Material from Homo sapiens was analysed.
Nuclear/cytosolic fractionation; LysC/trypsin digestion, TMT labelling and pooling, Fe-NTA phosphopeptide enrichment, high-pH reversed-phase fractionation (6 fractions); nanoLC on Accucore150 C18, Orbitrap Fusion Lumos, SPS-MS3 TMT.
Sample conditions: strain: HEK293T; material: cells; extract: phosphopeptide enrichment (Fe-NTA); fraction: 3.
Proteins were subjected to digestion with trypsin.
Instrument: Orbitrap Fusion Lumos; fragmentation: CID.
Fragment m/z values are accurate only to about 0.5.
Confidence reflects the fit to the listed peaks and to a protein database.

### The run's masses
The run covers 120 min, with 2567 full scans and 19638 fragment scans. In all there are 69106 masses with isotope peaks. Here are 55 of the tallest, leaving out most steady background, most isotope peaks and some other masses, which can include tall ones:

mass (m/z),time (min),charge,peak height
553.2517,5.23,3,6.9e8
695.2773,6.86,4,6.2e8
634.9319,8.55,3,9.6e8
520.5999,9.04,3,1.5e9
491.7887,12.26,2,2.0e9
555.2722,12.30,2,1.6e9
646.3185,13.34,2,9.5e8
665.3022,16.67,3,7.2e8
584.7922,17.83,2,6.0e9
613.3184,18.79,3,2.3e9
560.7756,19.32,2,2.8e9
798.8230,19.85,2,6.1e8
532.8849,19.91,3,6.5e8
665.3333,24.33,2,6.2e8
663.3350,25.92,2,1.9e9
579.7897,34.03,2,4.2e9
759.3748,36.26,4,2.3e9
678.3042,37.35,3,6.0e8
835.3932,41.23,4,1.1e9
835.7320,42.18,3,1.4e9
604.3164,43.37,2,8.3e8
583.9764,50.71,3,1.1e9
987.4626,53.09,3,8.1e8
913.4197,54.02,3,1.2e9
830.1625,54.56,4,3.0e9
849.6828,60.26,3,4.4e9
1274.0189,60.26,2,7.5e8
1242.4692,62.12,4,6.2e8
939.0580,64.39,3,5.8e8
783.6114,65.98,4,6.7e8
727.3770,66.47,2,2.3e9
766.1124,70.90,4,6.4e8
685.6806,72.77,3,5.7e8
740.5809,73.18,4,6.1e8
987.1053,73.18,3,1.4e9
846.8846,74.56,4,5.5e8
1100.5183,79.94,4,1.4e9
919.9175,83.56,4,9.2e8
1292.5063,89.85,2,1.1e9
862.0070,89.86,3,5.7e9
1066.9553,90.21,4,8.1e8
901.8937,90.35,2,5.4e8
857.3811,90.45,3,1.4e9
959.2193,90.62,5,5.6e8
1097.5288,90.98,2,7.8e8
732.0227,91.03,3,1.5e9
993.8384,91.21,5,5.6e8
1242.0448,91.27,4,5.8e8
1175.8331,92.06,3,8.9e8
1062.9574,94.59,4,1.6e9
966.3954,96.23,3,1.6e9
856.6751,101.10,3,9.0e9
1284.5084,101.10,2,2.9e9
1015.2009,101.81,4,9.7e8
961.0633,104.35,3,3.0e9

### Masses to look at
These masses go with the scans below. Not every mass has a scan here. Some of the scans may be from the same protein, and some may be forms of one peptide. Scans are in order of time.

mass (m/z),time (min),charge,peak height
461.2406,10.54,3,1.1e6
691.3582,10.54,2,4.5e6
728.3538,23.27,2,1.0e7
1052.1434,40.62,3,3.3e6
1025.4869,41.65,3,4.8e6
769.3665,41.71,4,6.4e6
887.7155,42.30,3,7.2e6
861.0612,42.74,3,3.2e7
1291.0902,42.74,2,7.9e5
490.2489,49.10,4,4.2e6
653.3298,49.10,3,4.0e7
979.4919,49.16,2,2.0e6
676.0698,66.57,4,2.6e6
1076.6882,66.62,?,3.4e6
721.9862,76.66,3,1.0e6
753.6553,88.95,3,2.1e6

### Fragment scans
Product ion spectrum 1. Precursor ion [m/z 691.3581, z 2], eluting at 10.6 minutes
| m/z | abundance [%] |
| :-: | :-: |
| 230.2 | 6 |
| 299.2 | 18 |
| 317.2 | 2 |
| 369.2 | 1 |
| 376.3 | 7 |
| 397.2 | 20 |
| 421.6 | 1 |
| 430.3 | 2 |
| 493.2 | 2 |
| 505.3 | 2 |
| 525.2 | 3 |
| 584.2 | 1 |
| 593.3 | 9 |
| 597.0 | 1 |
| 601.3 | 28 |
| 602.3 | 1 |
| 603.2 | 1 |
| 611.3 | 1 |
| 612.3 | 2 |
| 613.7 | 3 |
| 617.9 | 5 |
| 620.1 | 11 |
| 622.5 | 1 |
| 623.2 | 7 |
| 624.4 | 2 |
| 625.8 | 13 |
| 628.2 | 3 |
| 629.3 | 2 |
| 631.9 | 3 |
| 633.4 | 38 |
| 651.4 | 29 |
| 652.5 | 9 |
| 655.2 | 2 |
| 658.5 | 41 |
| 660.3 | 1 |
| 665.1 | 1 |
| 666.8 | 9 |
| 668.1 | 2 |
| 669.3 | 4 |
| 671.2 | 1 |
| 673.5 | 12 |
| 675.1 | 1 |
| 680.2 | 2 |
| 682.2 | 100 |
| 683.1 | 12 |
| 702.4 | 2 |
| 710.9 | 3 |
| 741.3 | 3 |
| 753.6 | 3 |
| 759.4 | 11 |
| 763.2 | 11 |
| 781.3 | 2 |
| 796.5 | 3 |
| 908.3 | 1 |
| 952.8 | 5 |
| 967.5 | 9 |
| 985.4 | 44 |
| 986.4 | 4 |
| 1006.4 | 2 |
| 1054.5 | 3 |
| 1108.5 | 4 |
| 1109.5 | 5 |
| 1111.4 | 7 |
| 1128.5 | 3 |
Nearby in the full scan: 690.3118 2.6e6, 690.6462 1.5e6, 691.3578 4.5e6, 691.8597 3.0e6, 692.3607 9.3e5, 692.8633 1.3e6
Peak identities: 682.2 is prec-H2O++, 985.4 is y7, 601.3 is y3, 397.2 is b1, 759.4 is y5, 763.2 is b5-H2O, 967.5 is y7-H2O, 623.2 is b3, 376.3 is y1, 986.4 is y7 isotope, 525.2 is b3-H3PO4, 680.2 is b4, 1006.4 is b7, 781.3 is b5, 602.3 is y3 isotope
Top hit: (tmt)-S(ph)PEGTPQK(tmt) - very strong, 99%
Source protein: Zinc finger C3HC-type protein 1 (ZC3HC1, Q86WB0)

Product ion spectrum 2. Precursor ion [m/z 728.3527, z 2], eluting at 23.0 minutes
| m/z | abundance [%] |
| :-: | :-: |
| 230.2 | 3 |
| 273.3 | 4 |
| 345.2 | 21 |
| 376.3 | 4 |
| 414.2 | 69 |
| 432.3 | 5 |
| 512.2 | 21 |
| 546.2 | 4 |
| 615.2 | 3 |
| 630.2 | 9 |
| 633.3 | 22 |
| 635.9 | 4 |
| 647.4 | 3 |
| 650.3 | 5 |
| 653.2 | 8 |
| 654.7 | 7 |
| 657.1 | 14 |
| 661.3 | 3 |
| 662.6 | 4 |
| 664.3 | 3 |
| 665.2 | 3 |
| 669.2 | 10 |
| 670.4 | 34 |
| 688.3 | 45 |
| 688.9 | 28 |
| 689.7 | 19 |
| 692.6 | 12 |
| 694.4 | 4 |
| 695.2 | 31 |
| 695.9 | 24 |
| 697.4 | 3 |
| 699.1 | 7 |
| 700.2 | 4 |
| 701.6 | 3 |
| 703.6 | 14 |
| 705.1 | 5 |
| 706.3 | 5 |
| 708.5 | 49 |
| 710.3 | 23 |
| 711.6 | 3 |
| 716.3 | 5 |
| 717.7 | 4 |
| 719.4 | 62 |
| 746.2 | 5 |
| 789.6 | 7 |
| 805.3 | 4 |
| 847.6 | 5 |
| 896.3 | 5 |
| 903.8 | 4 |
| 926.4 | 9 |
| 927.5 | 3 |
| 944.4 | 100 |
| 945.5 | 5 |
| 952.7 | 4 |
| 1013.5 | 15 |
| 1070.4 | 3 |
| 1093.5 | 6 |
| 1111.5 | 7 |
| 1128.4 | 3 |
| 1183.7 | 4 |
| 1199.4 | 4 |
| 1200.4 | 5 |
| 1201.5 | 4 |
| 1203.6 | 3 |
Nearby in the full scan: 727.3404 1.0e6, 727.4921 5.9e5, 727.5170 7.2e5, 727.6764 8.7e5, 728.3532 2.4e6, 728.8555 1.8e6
Peak identities: 944.4 is y9, 414.2 is b2-H3PO4, 719.4 is prec-H2O++, 710.3 is b4, 633.3 is y6, 345.2 is y3 or b1, 512.2 is b2, 1013.5 is b8-H3PO4 or y10-H3PO4, 926.4 is b7-H3PO4 or y9-H2O, 847.6 is y8, 945.5 is y9 isotope, 432.3 is y4, 1183.7 is b10-H3PO4, 546.2 is y5, 1070.4 is b9-H3PO4
Top hit: (tmt)-DS(ph)PTLSNSGIR - very strong, 99%
Source protein: Endoplasmic reticulum transmembrane helix translocase (ATP13A1, Q9HD20)

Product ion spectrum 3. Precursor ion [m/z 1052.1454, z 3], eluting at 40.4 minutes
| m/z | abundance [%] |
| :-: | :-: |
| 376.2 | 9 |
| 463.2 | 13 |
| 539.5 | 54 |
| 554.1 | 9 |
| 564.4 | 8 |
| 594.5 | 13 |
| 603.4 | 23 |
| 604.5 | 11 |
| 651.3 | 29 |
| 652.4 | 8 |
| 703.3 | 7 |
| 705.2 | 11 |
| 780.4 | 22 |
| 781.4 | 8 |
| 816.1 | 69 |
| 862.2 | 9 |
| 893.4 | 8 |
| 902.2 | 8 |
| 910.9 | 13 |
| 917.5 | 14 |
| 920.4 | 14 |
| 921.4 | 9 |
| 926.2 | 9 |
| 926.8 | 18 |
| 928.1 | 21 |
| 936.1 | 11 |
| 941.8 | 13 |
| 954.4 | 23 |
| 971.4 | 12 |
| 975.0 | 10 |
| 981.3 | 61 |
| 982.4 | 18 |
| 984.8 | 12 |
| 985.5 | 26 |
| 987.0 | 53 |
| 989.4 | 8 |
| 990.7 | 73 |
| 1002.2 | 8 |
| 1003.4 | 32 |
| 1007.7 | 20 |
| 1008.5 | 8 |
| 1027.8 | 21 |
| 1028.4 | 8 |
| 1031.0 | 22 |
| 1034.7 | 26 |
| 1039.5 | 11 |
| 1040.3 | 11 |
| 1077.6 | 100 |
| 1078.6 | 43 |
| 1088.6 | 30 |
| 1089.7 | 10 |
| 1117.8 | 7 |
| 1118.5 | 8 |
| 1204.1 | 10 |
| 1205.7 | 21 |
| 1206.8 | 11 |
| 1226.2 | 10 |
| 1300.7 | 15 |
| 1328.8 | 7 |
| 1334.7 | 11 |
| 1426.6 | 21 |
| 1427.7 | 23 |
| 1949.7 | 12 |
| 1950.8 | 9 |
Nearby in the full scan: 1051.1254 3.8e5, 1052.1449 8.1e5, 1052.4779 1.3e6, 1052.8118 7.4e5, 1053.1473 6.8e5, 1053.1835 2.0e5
Peak identities: 1077.6 is y8, 990.7 is b17-H3PO4++, 816.1 is y13++, 539.5 is y8++, 1078.6 is y8 isotope, 651.3 is y4, 1034.7 is y17++, 1427.7 is b12-H3PO4 isotope, 603.4 is y9++, 780.4 is y5, 1205.7 is y9, 1426.6 is b12-H3PO4, 928.1 is y15++, 926.8 is b16-H3PO4++, 1300.7 is b10, 910.9 is b15++, 463.2 is y2, 1949.7 is b16, 936.1 is y16-H3PO4++, 1206.8 is y9 isotope, 705.2 is b5, 1334.7 is y10, 1950.8 is b16 isotope, 862.2 is b15-H3PO4++, 376.2 is y1, 781.4 is y5 isotope, 564.4 is y3, 893.4 is y6, 989.4 is b8-H3PO4, 652.4 is y4 isotope, 703.3 is y11++
Top hit: (tmt)-DTSATS(ph)QSVNGS(ph)PQAEQPSLESTSK(tmt) - very weak, 35%; alternatively (tmt)-DTSATSQS(ph)VNGS(ph)PQAEQPSLESTSK(tmt) - very weak, 35%; alternatively (tmt)-DTSAT(ph)SQSVNGS(ph)PQAEQPSLESTSK(tmt) - very weak, 10%; alternatively (tmt)-DTS(ph)ATSQSVNGS(ph)PQAEQPSLESTSK(tmt) - very weak, 10%
The fragments leave the site open.
Source protein: Zinc finger C3HC-type protein 1 (ZC3HC1, Q86WB0)

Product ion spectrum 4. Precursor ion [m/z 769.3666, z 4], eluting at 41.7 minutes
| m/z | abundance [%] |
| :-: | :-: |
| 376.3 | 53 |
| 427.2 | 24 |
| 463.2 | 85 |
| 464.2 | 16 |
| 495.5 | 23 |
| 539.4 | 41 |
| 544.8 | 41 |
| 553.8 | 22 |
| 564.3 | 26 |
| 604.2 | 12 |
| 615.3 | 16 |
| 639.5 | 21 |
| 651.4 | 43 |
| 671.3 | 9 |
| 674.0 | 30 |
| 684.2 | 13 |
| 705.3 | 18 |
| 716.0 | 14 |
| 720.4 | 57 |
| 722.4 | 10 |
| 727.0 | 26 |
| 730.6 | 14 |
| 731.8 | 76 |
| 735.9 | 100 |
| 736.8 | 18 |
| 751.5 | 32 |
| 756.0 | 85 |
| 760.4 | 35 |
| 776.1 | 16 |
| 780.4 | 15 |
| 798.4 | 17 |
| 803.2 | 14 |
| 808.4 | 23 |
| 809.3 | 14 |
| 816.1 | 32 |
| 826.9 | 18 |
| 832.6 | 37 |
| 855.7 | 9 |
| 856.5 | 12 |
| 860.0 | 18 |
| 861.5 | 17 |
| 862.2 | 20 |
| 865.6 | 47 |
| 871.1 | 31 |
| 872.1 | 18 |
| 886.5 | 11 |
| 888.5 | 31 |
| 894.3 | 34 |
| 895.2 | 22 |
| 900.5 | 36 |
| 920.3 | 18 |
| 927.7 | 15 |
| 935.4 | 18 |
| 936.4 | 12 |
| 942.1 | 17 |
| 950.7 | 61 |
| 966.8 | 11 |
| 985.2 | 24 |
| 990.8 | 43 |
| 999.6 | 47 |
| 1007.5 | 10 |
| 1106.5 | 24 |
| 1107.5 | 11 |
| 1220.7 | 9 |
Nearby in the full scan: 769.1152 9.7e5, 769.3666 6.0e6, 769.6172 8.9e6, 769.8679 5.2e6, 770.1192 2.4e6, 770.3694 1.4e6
Peak identities: 463.2 is y2, 950.7 is b17-H3PO4++, 376.3 is y1, 999.6 is b17++, 651.4 is y4, 539.4 is y8++, 816.1 is y13++, 871.1 is b15++, 674.0 is b12-H3PO4++, 564.3 is y3, 1106.5 is b9, 985.2 is y16++, 935.4 is b16++, 920.3 is b7, 705.3 is b5, 464.2 is y2 isotope, 780.4 is y5, 604.2 is b4, 1107.5 is b9 isotope, 886.5 is b16-H3PO4++, 1007.5 is b8, 722.4 is b13-H3PO4++, 1220.7 is b10
Top hit: (tmt)-DTSATSQSVNGS(ph)PQAEQPSLESTSK(tmt) - strong, 95%
Source protein: Zinc finger C3HC-type protein 1 (ZC3HC1, Q86WB0)

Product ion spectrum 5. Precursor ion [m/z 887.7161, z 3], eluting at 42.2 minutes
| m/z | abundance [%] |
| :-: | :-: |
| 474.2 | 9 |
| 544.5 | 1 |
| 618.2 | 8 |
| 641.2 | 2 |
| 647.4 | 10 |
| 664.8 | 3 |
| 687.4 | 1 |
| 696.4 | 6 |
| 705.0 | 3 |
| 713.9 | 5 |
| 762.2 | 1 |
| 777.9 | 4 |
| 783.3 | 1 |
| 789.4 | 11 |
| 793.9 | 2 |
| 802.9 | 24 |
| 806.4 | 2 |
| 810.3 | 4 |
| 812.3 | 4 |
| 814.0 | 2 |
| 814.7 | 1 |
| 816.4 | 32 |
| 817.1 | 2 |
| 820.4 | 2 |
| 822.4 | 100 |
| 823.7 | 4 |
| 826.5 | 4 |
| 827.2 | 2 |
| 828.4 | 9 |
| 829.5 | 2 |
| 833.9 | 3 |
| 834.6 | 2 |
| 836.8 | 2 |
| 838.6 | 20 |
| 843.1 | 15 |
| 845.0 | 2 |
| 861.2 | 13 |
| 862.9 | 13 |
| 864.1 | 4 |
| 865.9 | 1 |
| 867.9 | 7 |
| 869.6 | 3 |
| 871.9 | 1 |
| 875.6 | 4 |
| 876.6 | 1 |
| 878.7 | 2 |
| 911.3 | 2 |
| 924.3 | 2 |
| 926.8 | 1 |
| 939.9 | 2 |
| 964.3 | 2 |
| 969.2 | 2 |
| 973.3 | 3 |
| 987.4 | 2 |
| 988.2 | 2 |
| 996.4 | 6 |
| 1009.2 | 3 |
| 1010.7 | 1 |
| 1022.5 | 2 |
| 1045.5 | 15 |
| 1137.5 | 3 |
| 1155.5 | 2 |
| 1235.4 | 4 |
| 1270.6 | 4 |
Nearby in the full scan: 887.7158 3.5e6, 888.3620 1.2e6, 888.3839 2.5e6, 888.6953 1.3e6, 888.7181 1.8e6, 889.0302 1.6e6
Peak identities: 802.9 is y15-H3PO4++, 843.1 is y15-H2O++, 1045.5 is b17-H3PO4++, 861.2 is b6-H3PO4, 474.2 is y4, 618.2 is b3 or y11++, 696.4 is y12++, 826.5 is b13-H3PO4++, 1270.6 is b9, 875.6 is b13++, 1235.4 is y11, 777.9 is b12-H3PO4++, 664.8 is b10-H3PO4++, 911.3 is y9-H3PO4, 641.2 is y5, 1155.5 is b8, 939.9 is b14++
Top hit: (tmt)-SWDSSS(ph)PVDRPEPEAAS(ph)PTTR - weak, 55%; alternatively (tmt)-SWDS(ph)SSPVDRPEPEAAS(ph)PTTR - very weak, 25%; alternatively (tmt)-SWDSS(ph)SPVDRPEPEAAS(ph)PTTR - very weak, 15%
The fragments leave the site open.
Source protein: Zinc finger C3HC-type protein 1 (ZC3HC1, Q86WB0)

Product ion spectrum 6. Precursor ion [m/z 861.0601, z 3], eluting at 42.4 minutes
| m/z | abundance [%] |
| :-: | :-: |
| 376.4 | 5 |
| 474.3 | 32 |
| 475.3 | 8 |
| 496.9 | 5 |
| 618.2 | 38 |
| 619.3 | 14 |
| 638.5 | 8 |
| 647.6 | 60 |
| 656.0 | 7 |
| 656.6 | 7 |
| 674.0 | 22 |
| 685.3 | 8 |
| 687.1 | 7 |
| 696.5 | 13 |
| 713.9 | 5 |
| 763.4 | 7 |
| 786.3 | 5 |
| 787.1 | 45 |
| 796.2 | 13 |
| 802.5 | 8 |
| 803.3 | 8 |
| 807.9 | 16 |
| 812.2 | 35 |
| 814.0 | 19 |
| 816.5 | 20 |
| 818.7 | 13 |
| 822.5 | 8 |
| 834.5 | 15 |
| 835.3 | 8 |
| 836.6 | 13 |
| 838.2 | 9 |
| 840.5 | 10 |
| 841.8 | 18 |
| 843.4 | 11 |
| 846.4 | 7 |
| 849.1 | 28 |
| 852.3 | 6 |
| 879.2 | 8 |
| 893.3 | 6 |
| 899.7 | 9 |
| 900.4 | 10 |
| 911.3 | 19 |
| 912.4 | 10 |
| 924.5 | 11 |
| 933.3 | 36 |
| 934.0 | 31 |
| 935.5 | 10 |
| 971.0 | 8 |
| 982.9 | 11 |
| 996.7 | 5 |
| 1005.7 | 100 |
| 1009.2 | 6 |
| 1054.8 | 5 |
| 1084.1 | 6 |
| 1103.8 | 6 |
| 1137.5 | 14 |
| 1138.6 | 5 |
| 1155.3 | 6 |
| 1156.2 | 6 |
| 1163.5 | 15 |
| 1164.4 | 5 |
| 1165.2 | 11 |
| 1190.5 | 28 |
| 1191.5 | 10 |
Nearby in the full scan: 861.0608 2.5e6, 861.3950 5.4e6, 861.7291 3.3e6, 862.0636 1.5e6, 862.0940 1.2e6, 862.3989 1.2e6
Peak identities: 1005.7 is b17-H3PO4++, 647.6 is y12-H3PO4++, 787.1 is b12++, 618.2 is b3 or y11++, 933.3 is y18-H3PO4++, 474.3 is y4, 1190.5 is b9, 674.0 is b10++, 1137.5 is y11-H3PO4, 696.5 is y12++, 982.9 is y18++, 900.4 is b14++, 1191.5 is b9 isotope, 935.5 is b15++, 685.3 is y7-H3PO4, 879.2 is b6, 971.0 is b16++, 846.4 is y16-H3PO4++, 1009.2 is y9, 1155.3 is b20-H3PO4++, 1084.1 is y20-H3PO4++
Top hit: (tmt)-SWDSSSPVDRPEPEAAS(ph)PTTR - very strong, 99%
Source protein: Zinc finger C3HC-type protein 1 (ZC3HC1, Q86WB0)

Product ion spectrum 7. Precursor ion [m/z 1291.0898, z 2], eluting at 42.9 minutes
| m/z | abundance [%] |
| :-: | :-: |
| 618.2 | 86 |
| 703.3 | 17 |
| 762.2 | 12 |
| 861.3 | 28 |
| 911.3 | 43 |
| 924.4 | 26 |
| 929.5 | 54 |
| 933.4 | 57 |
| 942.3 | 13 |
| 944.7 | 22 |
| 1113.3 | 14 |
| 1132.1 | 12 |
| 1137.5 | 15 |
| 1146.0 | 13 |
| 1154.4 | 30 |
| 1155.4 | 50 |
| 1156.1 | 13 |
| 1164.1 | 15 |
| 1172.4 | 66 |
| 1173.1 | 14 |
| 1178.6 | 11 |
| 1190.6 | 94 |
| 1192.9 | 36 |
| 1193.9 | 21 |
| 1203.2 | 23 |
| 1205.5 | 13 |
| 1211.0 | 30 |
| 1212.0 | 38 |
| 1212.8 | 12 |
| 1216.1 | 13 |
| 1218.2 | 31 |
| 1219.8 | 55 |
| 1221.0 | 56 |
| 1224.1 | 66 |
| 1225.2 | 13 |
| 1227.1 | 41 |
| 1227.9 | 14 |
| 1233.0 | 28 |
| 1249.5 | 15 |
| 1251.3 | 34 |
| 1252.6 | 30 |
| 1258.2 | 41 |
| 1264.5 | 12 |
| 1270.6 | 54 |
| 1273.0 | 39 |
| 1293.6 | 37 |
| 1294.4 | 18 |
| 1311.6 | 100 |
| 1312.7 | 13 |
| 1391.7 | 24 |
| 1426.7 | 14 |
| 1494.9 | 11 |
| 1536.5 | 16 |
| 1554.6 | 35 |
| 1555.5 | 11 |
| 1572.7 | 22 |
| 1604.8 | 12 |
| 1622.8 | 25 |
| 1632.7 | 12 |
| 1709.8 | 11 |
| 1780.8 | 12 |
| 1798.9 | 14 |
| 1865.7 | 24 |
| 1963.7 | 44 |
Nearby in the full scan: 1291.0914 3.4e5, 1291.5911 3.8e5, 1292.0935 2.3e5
Peak identities: 1311.6 is y12, 618.2 is b3, 1172.4 is b9-H3PO4, 933.4 is y18-H3PO4++, 1270.6 is b9, 929.5 is y9, 1155.4 is y11 or b8, 1963.7 is y18, 1554.6 is b12-H3PO4, 861.3 is b6-H3PO4, 1622.8 is y15, 1865.7 is y18-H3PO4, 703.3 is y7, 1137.5 is b8-H2O or y11-H2O, 1426.7 is y13 or b10, 1312.7 is y12 isotope, 1604.8 is y15-H2O, 1780.8 is b14-H3PO4, 1555.5 is b12-H3PO4 isotope
Top hit: (tmt)-SWDSSS(ph)PVDRPEPEAASPTTR - moderate, 70%; alternatively (tmt)-SWDSS(ph)SPVDRPEPEAASPTTR - very weak, 10%; alternatively (tmt)-SWDS(ph)SSPVDRPEPEAASPTTR - very weak, 5%
The fragments leave the site open.
Source protein: Zinc finger C3HC-type protein 1 (ZC3HC1, Q86WB0)

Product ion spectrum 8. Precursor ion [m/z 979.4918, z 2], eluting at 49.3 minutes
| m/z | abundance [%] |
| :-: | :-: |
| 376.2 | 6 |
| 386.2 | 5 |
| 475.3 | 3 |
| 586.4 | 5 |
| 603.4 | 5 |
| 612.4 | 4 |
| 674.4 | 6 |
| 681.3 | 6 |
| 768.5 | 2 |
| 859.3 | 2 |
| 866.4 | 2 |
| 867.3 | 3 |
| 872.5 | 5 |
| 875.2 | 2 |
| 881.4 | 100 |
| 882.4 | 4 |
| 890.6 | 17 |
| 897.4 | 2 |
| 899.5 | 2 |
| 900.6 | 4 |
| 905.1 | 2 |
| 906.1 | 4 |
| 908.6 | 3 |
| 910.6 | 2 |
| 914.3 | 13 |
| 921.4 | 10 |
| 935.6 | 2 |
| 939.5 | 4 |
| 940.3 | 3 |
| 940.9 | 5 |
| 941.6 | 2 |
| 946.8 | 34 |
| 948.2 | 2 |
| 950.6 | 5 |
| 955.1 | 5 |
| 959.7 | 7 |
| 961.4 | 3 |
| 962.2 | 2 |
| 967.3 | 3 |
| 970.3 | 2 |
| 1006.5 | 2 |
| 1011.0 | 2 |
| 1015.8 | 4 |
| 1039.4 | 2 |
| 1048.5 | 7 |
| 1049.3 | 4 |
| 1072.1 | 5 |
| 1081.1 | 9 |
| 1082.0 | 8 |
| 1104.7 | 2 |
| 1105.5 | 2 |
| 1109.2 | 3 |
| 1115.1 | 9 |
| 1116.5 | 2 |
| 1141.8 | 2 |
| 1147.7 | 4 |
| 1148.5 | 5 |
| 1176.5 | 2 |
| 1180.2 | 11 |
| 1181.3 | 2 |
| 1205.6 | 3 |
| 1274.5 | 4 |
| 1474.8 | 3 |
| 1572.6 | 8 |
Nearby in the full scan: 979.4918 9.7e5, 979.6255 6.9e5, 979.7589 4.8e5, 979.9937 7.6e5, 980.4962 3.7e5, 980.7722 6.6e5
Peak identities: 1572.6 is y11, 376.2 is y1, 681.3 is b4-H3PO4, 586.4 is y3, 386.2 is b1, 612.4 is b3, 1274.5 is b9-H3PO4, 1474.8 is y11-H3PO4, 1205.6 is b8, 768.5 is y5-H3PO4, 866.4 is y5, 897.4 is y6-H3PO4, 859.3 is b5-NH3
Top hit: (tmt)-RPES(ph)PSEIS(ph)PIK(tmt) - strong, 95%
Source protein: Wings apart-like protein homolog (WAPL, Q7Z5K2)

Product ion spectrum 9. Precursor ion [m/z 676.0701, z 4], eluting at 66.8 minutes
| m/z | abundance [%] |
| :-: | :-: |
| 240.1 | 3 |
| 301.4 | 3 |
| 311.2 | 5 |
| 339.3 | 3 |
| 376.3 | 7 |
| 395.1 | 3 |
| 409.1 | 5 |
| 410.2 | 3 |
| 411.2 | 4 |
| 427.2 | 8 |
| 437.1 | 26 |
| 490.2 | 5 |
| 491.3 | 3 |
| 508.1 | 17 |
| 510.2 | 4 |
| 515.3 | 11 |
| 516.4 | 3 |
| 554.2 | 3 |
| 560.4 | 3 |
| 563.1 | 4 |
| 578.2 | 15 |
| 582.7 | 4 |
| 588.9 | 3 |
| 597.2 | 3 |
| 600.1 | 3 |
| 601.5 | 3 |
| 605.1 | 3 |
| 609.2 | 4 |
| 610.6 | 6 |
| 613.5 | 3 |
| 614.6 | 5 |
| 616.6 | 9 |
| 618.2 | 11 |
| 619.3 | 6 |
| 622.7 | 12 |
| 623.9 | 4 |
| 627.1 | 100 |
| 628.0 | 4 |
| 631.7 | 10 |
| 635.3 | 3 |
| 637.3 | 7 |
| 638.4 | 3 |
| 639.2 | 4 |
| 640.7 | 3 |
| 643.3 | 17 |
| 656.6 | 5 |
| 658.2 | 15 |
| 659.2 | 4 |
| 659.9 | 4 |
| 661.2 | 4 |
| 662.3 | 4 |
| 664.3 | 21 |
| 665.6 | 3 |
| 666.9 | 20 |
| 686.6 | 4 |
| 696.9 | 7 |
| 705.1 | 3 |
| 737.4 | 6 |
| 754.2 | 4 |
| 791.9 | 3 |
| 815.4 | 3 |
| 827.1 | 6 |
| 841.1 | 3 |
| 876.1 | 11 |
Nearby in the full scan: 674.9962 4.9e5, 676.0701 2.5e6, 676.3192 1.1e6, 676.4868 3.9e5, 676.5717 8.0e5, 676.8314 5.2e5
Peak identities: nothing assigned
Top hit: unidentified

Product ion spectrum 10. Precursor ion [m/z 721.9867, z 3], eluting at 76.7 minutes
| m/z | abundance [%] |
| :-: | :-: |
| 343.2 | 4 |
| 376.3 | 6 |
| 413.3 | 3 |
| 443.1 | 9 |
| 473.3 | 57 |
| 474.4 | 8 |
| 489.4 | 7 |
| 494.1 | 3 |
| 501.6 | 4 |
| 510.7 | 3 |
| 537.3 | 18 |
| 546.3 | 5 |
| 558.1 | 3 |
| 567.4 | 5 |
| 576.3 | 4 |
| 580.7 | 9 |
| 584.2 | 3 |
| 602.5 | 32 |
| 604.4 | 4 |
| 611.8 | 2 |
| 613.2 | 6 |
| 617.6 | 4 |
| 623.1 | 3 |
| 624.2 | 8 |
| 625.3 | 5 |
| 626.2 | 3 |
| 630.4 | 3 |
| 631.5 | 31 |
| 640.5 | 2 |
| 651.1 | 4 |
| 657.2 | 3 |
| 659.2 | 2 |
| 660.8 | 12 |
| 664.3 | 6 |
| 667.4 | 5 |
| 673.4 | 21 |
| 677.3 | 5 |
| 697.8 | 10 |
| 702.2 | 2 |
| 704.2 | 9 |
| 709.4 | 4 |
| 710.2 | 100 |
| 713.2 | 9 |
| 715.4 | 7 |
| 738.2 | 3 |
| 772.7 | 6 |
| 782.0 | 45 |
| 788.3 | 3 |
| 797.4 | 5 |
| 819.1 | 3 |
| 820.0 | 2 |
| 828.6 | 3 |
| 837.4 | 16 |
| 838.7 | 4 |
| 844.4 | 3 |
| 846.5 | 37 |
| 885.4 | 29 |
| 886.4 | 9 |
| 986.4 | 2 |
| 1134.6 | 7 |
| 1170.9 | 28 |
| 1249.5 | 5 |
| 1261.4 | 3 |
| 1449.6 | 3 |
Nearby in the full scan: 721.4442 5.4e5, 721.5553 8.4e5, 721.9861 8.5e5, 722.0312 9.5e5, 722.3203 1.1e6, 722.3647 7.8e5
Peak identities: 782.0 is b12++, 602.5 is y6, 631.5 is b9-H2O++, 885.4 is y9, 537.3 is y11++, 443.1 is y9++, 886.4 is y9 isotope, 489.4 is y5, 819.1 is y16++
Top hit: (tmt)-S(ph)MDEFTASTPADLGEAGR - weak, 60%; alternatively (tmt)-SMDEFT(ph)ASTPADLGEAGR - very weak, 25%; alternatively anything else - very weak, 15%
The fragments leave the site open.
Source protein: Wings apart-like protein homolog (WAPL, Q7Z5K2)

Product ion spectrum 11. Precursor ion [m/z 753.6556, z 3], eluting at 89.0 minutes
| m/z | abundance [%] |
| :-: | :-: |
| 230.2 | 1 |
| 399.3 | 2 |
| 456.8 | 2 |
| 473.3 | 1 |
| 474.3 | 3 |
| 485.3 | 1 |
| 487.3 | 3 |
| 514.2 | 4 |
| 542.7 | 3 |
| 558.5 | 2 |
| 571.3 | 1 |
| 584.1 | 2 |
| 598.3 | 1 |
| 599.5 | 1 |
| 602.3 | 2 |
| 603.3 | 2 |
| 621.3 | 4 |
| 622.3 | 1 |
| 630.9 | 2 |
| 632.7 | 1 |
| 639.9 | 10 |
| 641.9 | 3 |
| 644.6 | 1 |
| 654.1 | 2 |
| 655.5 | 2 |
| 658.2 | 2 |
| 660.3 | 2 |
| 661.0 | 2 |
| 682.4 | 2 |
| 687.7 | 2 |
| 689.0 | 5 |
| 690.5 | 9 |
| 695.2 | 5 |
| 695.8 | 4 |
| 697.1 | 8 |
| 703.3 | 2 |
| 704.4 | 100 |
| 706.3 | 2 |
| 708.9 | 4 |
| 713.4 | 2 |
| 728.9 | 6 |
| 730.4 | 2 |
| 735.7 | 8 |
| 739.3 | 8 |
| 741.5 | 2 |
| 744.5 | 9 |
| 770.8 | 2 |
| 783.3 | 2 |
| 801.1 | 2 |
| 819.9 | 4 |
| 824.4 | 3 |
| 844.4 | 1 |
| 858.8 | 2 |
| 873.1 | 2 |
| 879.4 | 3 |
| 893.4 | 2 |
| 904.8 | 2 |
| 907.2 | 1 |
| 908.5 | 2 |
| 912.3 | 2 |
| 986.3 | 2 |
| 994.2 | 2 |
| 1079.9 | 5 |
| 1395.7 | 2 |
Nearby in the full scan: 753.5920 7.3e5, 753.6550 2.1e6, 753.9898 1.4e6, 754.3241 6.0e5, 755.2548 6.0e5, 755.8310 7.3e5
Peak identities: 690.5 is b10++, 819.9 is b12++, 621.3 is y4, 514.2 is b2, 474.3 is y3, 542.7 is b8++, 641.9 is b10-H3PO4++, 879.4 is y6, 824.4 is y14-H3PO4++, 893.4 is b13++, 706.3 is b11-H3PO4++, 603.3 is y4-H2O, 456.8 is b6++, 584.1 is b9-H3PO4++, 770.8 is b12-H3PO4++, 622.3 is y4 isotope
Top hit: (tmt)-HFPGEDGDT(ph)DEEFWIR - very strong, 99%
Source protein: Chromatin remodeling regulator CECR2 (CECR2, Q9BXF3)

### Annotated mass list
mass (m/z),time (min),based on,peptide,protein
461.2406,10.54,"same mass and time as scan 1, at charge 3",(tmt)-S(ph)PEGTPQK(tmt),ZC3HC1
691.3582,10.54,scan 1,(tmt)-S(ph)PEGTPQK(tmt),ZC3HC1
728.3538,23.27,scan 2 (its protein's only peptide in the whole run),(tmt)-DS(ph)PTLSNSGIR,ATP13A1 (rests on one peptide)
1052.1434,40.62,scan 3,(tmt)-DTSATS(ph)QSVNGS(ph)PQAEQPSLESTSK(tmt) (site uncertain),ZC3HC1
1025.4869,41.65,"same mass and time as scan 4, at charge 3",(tmt)-DTSATSQSVNGS(ph)PQAEQPSLESTSK(tmt),ZC3HC1
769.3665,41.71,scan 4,(tmt)-DTSATSQSVNGS(ph)PQAEQPSLESTSK(tmt),ZC3HC1
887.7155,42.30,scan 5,(tmt)-SWDSSS(ph)PVDRPEPEAAS(ph)PTTR (site uncertain),ZC3HC1
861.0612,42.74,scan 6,(tmt)-SWDSSSPVDRPEPEAAS(ph)PTTR,ZC3HC1
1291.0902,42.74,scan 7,(tmt)-SWDSSS(ph)PVDRPEPEAASPTTR (site uncertain),ZC3HC1
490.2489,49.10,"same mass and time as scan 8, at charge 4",(tmt)-RPES(ph)PSEIS(ph)PIK(tmt),WAPL
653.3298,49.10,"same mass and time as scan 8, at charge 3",(tmt)-RPES(ph)PSEIS(ph)PIK(tmt),WAPL
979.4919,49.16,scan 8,(tmt)-RPES(ph)PSEIS(ph)PIK(tmt),WAPL
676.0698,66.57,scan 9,not assigned,-
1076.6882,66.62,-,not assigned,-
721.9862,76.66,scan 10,(tmt)-S(ph)MDEFTASTPADLGEAGR (site uncertain),WAPL
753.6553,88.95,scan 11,(tmt)-HFPGEDGDT(ph)DEEFWIR,CECR2

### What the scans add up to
- Scans 1, 3, 4, 5, 6 and 7: 3 peptides of Zinc finger C3HC-type protein 1 (ZC3HC1, Q86WB0). These scans cover residues 24-31, 51-75 and 354-374 of its 502 residues.
- Scans 8 and 10: 2 peptides of Wings apart-like protein homolog (WAPL, Q7Z5K2). These scans cover residues 218-229 and 380-397 of its 1190 residues.